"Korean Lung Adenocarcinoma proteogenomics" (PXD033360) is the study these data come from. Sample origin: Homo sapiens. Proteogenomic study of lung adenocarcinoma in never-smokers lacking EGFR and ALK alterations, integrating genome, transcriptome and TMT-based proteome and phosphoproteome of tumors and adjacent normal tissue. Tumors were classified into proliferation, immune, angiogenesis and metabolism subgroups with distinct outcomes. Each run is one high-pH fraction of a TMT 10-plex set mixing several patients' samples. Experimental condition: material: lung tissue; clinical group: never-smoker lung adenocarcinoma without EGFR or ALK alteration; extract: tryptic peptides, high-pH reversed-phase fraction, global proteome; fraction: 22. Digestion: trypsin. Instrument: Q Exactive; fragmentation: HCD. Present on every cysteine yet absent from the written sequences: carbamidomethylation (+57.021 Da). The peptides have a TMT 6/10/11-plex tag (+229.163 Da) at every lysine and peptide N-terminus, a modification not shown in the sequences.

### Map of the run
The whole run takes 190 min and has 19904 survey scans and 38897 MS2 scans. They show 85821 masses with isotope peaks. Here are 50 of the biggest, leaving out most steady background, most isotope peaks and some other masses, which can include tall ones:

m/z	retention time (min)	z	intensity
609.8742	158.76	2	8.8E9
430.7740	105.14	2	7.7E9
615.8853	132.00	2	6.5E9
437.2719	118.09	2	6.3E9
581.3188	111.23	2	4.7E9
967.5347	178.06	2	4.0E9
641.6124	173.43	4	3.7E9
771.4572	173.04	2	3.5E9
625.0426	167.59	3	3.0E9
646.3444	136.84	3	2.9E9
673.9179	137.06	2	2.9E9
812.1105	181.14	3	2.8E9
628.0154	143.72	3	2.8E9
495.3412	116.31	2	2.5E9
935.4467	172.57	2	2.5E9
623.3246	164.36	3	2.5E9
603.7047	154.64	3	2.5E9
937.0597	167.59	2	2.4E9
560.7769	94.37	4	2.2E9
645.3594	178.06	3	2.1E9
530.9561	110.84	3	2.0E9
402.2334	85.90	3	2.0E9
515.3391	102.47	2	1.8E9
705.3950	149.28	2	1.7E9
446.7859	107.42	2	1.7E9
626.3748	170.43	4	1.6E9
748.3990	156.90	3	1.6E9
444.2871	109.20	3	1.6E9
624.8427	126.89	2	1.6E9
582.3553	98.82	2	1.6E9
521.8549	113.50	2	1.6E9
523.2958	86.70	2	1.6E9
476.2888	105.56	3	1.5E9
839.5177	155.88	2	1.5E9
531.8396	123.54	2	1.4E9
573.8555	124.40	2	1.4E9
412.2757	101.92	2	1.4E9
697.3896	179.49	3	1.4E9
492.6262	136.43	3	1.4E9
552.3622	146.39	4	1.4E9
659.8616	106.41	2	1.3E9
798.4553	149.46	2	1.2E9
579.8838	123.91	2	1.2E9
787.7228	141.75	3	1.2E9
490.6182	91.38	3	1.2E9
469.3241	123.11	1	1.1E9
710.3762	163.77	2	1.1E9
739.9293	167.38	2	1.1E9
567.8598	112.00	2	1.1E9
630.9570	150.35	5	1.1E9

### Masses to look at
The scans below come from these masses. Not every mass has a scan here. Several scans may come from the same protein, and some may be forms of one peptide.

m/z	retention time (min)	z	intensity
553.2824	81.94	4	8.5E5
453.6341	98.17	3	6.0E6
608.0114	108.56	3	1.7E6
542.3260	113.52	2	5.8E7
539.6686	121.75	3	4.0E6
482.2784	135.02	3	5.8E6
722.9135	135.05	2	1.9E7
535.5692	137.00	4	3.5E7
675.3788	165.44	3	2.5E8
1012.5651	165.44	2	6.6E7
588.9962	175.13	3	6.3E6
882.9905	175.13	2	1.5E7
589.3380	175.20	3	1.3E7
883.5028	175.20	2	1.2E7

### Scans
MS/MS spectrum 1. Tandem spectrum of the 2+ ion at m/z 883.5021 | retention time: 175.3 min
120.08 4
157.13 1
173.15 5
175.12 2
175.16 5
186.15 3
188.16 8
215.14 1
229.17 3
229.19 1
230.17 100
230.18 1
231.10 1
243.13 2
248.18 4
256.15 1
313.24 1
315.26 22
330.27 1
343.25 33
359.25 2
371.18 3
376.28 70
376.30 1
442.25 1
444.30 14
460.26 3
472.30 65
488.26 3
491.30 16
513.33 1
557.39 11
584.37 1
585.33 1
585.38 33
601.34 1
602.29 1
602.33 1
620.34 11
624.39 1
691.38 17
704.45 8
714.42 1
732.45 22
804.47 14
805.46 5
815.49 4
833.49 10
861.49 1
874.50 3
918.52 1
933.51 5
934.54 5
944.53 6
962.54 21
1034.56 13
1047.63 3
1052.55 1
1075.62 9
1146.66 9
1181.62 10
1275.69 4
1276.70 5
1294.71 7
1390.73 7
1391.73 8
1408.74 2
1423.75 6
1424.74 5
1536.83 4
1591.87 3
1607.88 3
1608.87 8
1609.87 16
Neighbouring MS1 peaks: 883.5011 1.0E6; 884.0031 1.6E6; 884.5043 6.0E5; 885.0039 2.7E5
Leading candidate: LELFTELAEDK
Match probability: 99%
Ion assignments:
120.08 → immonium F
215.14 → internal-EL-CO
230.17 → whole tag
231.10 → internal-TE
243.13 → internal-EL
315.26 → a1
343.25 → b1
359.25 → y1-NH3
376.28 → y1
444.30 → a2
472.30 → b2
491.30 → y2
557.39 → a3
585.38 → b3
602.33 → y3-H2O
620.34 → y3
691.38 → y4
704.45 → a4
732.45 → b4
804.47 → y5
815.49 → b5-H2O
833.49 → b5
874.50 → precursor-H2O 2+
933.51 → y6
934.54 → a6
944.53 → b6-H2O
962.54 → b6
1034.56 → y7
1047.63 → a7
1075.62 → b7
1146.66 → b8
1181.62 → y8
1275.69 → b9
1276.70 → y9-H2O
1294.71 → y9
1390.73 → b10
1391.73 → b10 isotope
1423.75 → y10

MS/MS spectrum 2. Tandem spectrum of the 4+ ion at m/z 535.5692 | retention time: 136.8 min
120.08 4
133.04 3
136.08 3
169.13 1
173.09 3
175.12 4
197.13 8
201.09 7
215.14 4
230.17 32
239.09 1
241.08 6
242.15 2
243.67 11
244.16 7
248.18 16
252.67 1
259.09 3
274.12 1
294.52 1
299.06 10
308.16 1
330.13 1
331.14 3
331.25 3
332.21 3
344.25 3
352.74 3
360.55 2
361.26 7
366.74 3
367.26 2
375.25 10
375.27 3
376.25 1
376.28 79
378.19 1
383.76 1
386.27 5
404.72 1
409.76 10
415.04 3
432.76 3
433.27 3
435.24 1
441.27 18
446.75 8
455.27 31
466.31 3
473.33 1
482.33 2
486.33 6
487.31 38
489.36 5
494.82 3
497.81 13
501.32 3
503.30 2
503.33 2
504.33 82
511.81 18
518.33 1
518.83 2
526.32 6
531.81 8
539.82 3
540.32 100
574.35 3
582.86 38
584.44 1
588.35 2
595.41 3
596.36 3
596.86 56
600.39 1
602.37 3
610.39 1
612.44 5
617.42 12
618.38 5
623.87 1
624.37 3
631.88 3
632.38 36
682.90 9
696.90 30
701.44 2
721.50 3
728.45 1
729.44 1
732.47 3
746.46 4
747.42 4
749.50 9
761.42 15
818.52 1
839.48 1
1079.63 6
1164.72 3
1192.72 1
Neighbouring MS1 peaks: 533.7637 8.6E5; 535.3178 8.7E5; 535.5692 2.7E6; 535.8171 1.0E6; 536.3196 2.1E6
Leading candidate: RILHCLGLAEEIQK with an M+1 precursor
Match probability: 99%
Ion assignments:
133.04 → immonium C(cam)
173.09 → internal-AE-CO
201.09 → internal-AE
230.17 → whole tag
241.08 → internal-EE-H2O
242.15 → internal-IQ
244.16 → y2-NH3 2+
252.67 → y2 2+
259.09 → internal-EE
274.12 → internal-CL
330.13 → internal-AEE
331.14 → internal-CLG
360.55 → b7 3+
366.74 → b4-NH3 2+
375.25 → b4 2+
376.28 → y1
386.27 → b1
446.75 → b5-NH3 2+
455.27 → b5 2+
482.33 → b2-NH3
486.33 → y2-H2O
487.31 → y2-NH3
503.30 → b6-NH3 2+
504.33 → y2
511.81 → b6 2+
531.81 → b7-NH3 2+
540.32 → b7 2+
584.44 → a3
588.35 → b8-NH3 2+
595.41 → b3-NH3
596.86 → b8 2+
600.39 → y3-NH3
612.44 → b3
617.42 → y3
623.87 → b9-NH3 2+
624.37 → b9-NH3 2+ isotope
632.38 → b9 2+
696.90 → b10 2+
721.50 → a4
728.45 → y4-H2O
729.44 → y4-NH3
732.47 → b4-NH3
746.46 → y4
749.50 → b4
761.42 → b11 2+
1079.63 → b7
1164.72 → a8
1192.72 → b8

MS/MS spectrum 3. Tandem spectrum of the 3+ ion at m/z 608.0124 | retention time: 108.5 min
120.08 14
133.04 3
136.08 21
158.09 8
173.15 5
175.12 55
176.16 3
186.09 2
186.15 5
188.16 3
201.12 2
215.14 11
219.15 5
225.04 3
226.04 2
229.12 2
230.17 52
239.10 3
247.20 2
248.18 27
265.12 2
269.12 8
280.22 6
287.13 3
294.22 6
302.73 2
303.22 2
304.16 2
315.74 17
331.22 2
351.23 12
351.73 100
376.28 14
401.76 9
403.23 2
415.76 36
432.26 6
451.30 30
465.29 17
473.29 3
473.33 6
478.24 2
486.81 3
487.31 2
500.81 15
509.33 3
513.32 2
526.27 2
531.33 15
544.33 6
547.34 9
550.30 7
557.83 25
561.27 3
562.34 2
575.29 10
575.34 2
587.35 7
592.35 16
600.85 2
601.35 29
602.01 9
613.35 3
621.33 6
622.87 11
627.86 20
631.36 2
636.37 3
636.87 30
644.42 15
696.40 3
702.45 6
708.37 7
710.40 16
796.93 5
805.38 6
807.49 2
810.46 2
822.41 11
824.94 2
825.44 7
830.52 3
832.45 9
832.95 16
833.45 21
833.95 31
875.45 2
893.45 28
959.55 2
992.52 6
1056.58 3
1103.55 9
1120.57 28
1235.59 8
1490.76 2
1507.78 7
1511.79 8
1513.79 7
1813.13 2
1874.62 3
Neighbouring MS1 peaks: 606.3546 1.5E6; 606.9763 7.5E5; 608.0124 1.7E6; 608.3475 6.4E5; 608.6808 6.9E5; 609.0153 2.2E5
Leading candidate: KDQVANSAFVER
Match probability: 99%
Ion assignments:
120.08 → immonium F
158.09 → y1-NH3
175.12 → y1
186.09 → internal-AN
201.12 → internal-VE-CO
229.12 → internal-VE
230.17 → whole tag
287.13 → y2-NH3
294.22 → b1 2+
304.16 → y2
351.73 → b2 2+
403.23 → y3
415.76 → b3 2+
465.29 → b4 2+
500.81 → b5 2+
550.30 → y4
557.83 → b6 2+
592.35 → b7-H2O 2+
601.35 → b7 2+
602.01 → precursor-H2O 3+
621.33 → y5
627.86 → b8-H2O 2+
636.87 → b8 2+
702.45 → b2
708.37 → y6
710.40 → b9 2+
805.38 → y7-NH3
822.41 → y7
830.52 → b3
893.45 → y8
992.52 → y9
1103.55 → y10-NH3
1120.57 → y10
1235.59 → y11

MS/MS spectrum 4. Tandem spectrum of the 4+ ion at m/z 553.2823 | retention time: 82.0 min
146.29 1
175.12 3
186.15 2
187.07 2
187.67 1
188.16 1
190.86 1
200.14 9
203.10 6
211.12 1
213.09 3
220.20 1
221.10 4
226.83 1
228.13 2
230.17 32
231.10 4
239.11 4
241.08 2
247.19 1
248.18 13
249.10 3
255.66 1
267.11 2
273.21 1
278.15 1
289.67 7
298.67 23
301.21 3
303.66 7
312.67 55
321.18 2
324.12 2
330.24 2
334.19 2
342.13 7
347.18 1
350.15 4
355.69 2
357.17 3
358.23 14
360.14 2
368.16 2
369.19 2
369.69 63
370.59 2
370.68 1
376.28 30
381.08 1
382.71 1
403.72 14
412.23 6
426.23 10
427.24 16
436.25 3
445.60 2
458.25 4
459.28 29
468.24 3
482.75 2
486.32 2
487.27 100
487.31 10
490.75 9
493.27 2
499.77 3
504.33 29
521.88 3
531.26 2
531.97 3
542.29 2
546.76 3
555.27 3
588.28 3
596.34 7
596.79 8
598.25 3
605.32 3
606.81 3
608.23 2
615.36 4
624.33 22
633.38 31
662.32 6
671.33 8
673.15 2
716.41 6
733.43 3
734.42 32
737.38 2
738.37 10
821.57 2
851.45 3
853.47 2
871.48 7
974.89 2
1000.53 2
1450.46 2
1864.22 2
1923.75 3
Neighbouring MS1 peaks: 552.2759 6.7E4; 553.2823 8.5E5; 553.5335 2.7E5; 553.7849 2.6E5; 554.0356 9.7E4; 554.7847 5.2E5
Leading candidate: AGEHNIEETEHTEQK
Match probability: 99%
Ion assignments:
187.07 → internal-GE
200.14 → internal-NI-CO
203.10 → internal-ET-CO
211.12 → internal-HT-CO
213.09 → internal-ET-H2O
221.10 → internal-HT-H2O
228.13 → internal-NI
230.17 → whole tag
231.10 → internal-ET
239.11 → internal-HT
249.10 → internal-EH-H2O
267.11 → internal-EH
273.21 → a1
301.21 → b1
303.66 → b4-H2O 2+
312.67 → b4 2+
330.24 → a2
342.13 → internal-EET-H2O
350.15 → internal-TEH-H2O
357.17 → internal-NIE
358.23 → b2
360.14 → internal-EET
368.16 → internal-TEH
369.69 → b5 2+
376.28 → y1
426.23 → b6 2+
427.24 → y5-H2O 2+
436.25 → y5 2+
459.28 → a3
486.32 → y2-H2O
487.27 → b3
487.31 → y2-NH3
490.75 → b7 2+
504.33 → y2
542.29 → y7-H2O 2+
546.76 → b8-NH3 2+
555.27 → b8 2+
596.34 → a4
596.79 → b9-H2O 2+
606.81 → y8-H2O 2+
615.36 → y3-H2O
624.33 → b4
633.38 → y3
671.33 → y9-H2O 2+
716.41 → y4-H2O
734.42 → y4
737.38 → precursor 3+
738.37 → b5
851.45 → b6
853.47 → y5-H2O
871.48 → y5
1000.53 → y6

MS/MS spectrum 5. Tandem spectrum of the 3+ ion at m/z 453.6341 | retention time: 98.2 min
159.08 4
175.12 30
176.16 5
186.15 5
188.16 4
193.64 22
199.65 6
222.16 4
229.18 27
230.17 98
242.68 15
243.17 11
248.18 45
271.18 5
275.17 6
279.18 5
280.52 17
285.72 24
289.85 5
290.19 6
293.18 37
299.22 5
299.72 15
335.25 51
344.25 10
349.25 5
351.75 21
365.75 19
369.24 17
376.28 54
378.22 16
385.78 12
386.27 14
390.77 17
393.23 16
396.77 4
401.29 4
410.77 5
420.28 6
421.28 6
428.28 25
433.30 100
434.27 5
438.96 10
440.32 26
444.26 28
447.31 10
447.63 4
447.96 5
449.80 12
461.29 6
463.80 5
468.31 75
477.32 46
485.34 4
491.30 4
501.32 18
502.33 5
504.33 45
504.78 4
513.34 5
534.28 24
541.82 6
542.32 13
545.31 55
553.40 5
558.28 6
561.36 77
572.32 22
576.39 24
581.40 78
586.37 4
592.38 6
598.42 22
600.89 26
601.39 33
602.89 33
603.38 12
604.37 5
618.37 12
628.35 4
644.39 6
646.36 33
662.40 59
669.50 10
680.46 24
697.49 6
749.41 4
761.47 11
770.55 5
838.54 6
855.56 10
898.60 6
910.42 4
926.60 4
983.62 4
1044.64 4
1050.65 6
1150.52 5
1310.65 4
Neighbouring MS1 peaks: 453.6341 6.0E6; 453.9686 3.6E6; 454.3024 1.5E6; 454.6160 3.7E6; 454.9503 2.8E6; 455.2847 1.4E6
Leading candidate: RVLVTGAGK
Match probability: 99%
Ion assignments:
193.64 → b1 2+
230.17 → whole tag
243.17 → b2 2+
299.72 → b3 2+
349.25 → b4 2+
376.28 → y1
386.27 → b1
390.77 → b5-H2O 2+
428.28 → b6 2+
433.30 → y2
447.63 → precursor-H2O 3+
447.96 → precursor-H2O 3+ isotope
463.80 → b7 2+
468.31 → b2-NH3
485.34 → b2
504.33 → y3
561.36 → y4
581.40 → b3-NH3
598.42 → b3
644.39 → y5-H2O
662.40 → y5
669.50 → a4
680.46 → b4-NH3
697.49 → b4
761.47 → y6
838.54 → b6-NH3
855.56 → b6
898.60 → a7
926.60 → b7
983.62 → b8

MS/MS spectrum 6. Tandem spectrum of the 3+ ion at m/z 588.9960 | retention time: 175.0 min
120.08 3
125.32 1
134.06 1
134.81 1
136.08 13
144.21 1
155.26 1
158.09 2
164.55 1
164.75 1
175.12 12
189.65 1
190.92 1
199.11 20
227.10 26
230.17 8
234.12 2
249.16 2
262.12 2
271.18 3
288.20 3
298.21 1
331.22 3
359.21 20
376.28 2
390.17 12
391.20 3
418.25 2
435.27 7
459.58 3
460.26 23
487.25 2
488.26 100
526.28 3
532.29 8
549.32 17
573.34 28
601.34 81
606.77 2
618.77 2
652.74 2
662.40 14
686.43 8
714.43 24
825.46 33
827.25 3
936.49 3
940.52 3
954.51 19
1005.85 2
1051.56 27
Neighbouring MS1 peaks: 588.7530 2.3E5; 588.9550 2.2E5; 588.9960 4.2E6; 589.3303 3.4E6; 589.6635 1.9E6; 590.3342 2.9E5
Leading candidate: EELIPEYLNFIR
Match probability: 99%
Ion assignments:
120.08 → immonium F
136.08 → immonium Y
158.09 → y1-NH3
175.12 → y1
199.11 → internal-PE-CO
227.10 → internal-PE
230.17 → whole tag
234.12 → internal-NF-CO
262.12 → internal-NF
271.18 → y2-NH3
288.20 → y2
331.22 → a1
359.21 → b1
390.17 → internal-PEY
391.20 → internal-YLN
418.25 → y3-NH3
435.27 → y3
460.26 → a2
488.26 → b2
526.28 → y8 2+
532.29 → y4-NH3
549.32 → y4
573.34 → a3
601.34 → b3
662.40 → y5
686.43 → a4
714.43 → b4
825.46 → y6
936.49 → y7-H2O
940.52 → b6
954.51 → y7
1051.56 → y8

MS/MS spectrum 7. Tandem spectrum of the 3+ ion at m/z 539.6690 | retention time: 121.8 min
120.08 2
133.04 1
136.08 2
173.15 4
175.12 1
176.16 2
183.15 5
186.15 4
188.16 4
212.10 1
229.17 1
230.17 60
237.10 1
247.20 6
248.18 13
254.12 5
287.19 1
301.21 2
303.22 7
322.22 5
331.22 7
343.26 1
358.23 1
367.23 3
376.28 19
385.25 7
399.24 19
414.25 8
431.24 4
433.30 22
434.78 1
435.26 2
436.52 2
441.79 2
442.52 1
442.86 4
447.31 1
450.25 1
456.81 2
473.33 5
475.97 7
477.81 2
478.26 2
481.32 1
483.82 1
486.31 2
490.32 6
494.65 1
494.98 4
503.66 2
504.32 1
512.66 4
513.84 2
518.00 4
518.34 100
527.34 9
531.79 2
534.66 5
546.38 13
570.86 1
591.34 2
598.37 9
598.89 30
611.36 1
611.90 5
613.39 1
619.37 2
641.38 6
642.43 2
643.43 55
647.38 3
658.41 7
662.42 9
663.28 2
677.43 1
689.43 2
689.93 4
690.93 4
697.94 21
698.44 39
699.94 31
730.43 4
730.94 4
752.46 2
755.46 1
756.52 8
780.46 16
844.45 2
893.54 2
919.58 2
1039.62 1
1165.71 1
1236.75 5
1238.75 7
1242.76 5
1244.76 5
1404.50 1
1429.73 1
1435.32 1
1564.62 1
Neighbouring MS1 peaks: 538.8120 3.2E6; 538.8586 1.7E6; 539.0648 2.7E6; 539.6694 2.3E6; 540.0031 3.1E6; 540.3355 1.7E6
Leading candidate: TM[+15.9949]LNRIPLGK
Match probability: 99%
Ion assignments:
230.17 → whole tag
303.22 → a1
322.22 → y4 2+
331.22 → b1
376.28 → y1
414.25 → b2-CH4SO
431.24 → b5 2+
433.30 → y2
456.81 → y6 2+
478.26 → b2
513.84 → y7 2+
518.34 → precursor-CH4SO 3+
527.34 → b3-CH4SO
546.38 → y3
591.34 → b3
641.38 → b4-CH4SO
643.43 → y4
756.52 → y5
844.45 → b5-NH3

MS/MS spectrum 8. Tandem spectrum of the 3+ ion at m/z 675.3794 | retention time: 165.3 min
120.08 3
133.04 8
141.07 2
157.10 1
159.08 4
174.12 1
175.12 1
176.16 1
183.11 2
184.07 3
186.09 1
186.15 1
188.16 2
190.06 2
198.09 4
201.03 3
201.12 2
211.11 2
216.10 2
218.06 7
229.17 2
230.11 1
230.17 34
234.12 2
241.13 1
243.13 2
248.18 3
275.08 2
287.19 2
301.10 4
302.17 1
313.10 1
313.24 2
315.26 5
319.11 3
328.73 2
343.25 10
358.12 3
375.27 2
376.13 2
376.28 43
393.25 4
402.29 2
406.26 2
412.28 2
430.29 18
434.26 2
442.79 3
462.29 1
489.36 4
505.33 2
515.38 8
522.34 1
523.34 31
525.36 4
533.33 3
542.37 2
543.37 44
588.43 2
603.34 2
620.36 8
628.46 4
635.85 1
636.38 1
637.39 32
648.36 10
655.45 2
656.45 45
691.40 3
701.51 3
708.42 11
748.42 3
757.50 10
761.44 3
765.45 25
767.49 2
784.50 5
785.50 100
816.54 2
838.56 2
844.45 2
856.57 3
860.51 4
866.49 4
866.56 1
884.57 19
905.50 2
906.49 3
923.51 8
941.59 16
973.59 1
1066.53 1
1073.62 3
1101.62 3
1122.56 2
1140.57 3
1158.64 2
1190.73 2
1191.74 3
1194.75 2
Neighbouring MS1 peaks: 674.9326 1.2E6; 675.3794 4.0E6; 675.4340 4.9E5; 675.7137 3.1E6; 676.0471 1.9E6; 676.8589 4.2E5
Leading candidate: LSLLEVGCGTGANFK
Match probability: 99%
Ion assignments:
120.08 → immonium F
133.04 → immonium C(cam)
141.07 → internal-GT-H2O
157.10 → internal-VG
159.08 → internal-GT
183.11 → internal-SL-H2O
186.09 → internal-AN
190.06 → internal-GC-CO
198.09 → internal-GTG-H2O
201.12 → internal-SL
216.10 → internal-GTG
218.06 → internal-GC
230.11 → internal-TGA
230.17 → whole tag
243.13 → internal-LE
275.08 → internal-GCG
301.10 → internal-CGT-H2O
315.26 → a1
319.11 → internal-CGT
343.25 → b1
376.13 → internal-GCGT
376.28 → y1
402.29 → a2
412.28 → b2-H2O
430.29 → b2
505.33 → y2-H2O
515.38 → a3
523.34 → y2
525.36 → b3-H2O
543.37 → b3
620.36 → y3-NH3
628.46 → a4
637.39 → y3
656.45 → b4
691.40 → y4-NH3
708.42 → y4
748.42 → y5-NH3
757.50 → a5
765.45 → y5
767.49 → b5-H2O
785.50 → b5
856.57 → a6
866.49 → y6
866.56 → b6-H2O
884.57 → b6
905.50 → y7-H2O
906.49 → y7-NH3
923.51 → y7
941.59 → b7
1073.62 → a8
1101.62 → b8
1122.56 → y9-H2O
1140.57 → y9
1158.64 → b9
Looks chimeric with: GFVDLVIK, charge 2, m/z 674.93; its peaks: b2 434.26, y2 489.36, b3 533.33, y3 588.43, b4 648.36, y4 701.51, b5 761.44, y5 816.54, b6 860.51, b7 973.59

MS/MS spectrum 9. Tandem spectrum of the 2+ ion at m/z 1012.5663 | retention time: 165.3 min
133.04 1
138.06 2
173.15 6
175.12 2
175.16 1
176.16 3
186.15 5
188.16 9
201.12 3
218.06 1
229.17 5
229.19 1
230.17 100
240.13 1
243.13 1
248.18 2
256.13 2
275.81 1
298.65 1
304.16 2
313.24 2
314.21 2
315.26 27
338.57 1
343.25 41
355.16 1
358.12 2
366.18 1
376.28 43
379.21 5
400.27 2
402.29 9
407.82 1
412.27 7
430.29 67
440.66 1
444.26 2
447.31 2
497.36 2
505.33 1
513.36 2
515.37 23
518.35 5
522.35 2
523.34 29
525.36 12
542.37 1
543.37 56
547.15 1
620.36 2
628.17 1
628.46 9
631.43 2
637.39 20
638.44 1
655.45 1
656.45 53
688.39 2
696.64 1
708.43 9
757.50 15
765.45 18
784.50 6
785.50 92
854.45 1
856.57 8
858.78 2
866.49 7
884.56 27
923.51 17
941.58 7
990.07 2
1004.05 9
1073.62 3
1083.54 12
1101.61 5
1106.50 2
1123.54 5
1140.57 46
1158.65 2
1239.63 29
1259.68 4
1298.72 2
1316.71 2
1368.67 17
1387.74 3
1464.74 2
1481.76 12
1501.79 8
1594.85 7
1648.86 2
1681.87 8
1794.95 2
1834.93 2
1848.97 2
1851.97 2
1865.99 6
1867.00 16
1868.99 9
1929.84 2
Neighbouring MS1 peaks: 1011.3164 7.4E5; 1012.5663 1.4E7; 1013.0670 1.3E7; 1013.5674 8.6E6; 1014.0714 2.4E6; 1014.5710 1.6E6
The same neutral mass as scan 8, in a different charge state and at about the same time. Shared peaks include that scan's y1, y2, y3, y4, y5, y6, y7 and y9.
Leading candidate: LSLLEVGCGTGANFK
Match probability: 99%
Ion assignments:
133.04 → immonium C(cam)
201.12 → internal-SL
218.06 → internal-GC
230.17 → whole tag
243.13 → internal-LE
314.21 → internal-SLL
315.26 → a1
343.25 → b1
376.28 → y1
402.29 → a2
412.27 → b2-H2O
430.29 → b2
505.33 → y2-H2O
515.37 → a3
523.34 → y2
525.36 → b3-H2O
543.37 → b3
620.36 → y3-NH3
628.46 → a4
637.39 → y3
638.44 → b4-H2O
656.45 → b4
708.43 → y4
757.50 → a5
765.45 → y5
785.50 → b5
856.57 → a6
866.49 → y6
884.56 → b6
923.51 → y7
941.58 → b7
1004.05 → precursor-NH3 2+
1073.62 → a8
1083.54 → y8
1101.61 → b8
1123.54 → y9-NH3
1140.57 → y9
1239.63 → y10
1259.68 → b10
1316.71 → b11
1368.67 → y11
1387.74 → b12
1464.74 → y12-NH3
1481.76 → y12
1501.79 → b13
1594.85 → y13
1648.86 → b14
1681.87 → y14

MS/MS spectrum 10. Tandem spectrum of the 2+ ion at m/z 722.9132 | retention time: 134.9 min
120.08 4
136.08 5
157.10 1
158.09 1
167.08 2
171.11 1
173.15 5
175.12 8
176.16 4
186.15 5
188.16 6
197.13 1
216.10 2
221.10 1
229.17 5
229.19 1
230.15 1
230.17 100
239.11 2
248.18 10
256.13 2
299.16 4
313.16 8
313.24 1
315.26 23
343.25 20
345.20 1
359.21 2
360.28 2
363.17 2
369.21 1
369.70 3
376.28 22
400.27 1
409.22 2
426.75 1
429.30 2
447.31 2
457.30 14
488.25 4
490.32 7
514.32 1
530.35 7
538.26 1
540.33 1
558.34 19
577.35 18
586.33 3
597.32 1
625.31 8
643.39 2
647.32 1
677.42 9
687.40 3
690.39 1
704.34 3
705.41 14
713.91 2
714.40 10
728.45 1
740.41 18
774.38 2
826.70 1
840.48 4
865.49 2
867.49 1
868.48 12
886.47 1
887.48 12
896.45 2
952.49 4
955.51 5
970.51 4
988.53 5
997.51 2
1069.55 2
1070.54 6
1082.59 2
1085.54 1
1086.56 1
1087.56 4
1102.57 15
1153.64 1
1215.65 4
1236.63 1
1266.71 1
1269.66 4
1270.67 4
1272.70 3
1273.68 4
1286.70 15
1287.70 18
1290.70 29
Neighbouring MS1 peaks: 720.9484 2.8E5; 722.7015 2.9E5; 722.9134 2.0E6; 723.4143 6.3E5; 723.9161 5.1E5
Leading candidate: INTFYSNK
Match probability: 99%
Ion assignments:
120.08 → immonium F
136.08 → immonium Y
216.10 → internal-NT
230.17 → whole tag
315.26 → a1
343.25 → b1
363.17 → internal-NTF
376.28 → y1
429.30 → a2
457.30 → b2
490.32 → y2
530.35 → a3
540.33 → b3-H2O
558.34 → b3
577.35 → y3
677.42 → a4
687.40 → b4-H2O
705.41 → b4
713.91 → precursor-H2O 2+
714.40 → precursor-NH3 2+
740.41 → y4
840.48 → a5
868.48 → b5
887.48 → y5
955.51 → b6
970.51 → y6-H2O
988.53 → y6
1069.55 → b7
1085.54 → y7-NH3
1102.57 → y7

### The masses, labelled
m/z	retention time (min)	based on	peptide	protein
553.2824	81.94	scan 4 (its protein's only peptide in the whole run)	AGEHNIEETEHTEQK	F9 (rests on one peptide)
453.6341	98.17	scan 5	RVLVTGAGK	DCXR
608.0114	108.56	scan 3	KDQVANSAFVER	HSP90AA1
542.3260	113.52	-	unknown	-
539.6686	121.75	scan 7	TM[+15.9949]LNRIPLGK	DCXR
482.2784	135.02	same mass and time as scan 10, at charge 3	INTFYSNK	HSP90AA1 (or a close relative)
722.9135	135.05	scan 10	INTFYSNK	HSP90AA1 (or a close relative)
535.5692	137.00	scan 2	RILHCLGLAEEIQK with an M+1 precursor	BLVRA
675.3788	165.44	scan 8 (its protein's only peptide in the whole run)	LSLLEVGCGTGANFK	TMT1A (rests on one peptide)
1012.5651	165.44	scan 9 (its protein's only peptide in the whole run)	LSLLEVGCGTGANFK	TMT1A (rests on one peptide)
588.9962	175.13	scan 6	EELIPEYLNFIR	HSP90AA1 (or a close relative)
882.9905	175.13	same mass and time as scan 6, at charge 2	EELIPEYLNFIR	HSP90AA1 (or a close relative)
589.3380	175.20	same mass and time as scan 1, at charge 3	LELFTELAEDK	HSP90AA1
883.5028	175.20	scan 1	LELFTELAEDK	HSP90AA1

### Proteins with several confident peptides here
- Scans 1, 3, 6 and 10: 4 peptides of Heat shock protein HSP 90-alpha (HSP90AA1, P07900). These scans cover residues 34-41, 375-386, 421-431 and 499-510 of its 732 residues. 2 of the peptides could also come from a close relative.
- Scans 5 and 7: 2 peptides of L-xylulose reductase (DCXR, Q7Z4W1). These scans cover residues 9-17 and 199-208 of its 244 residues.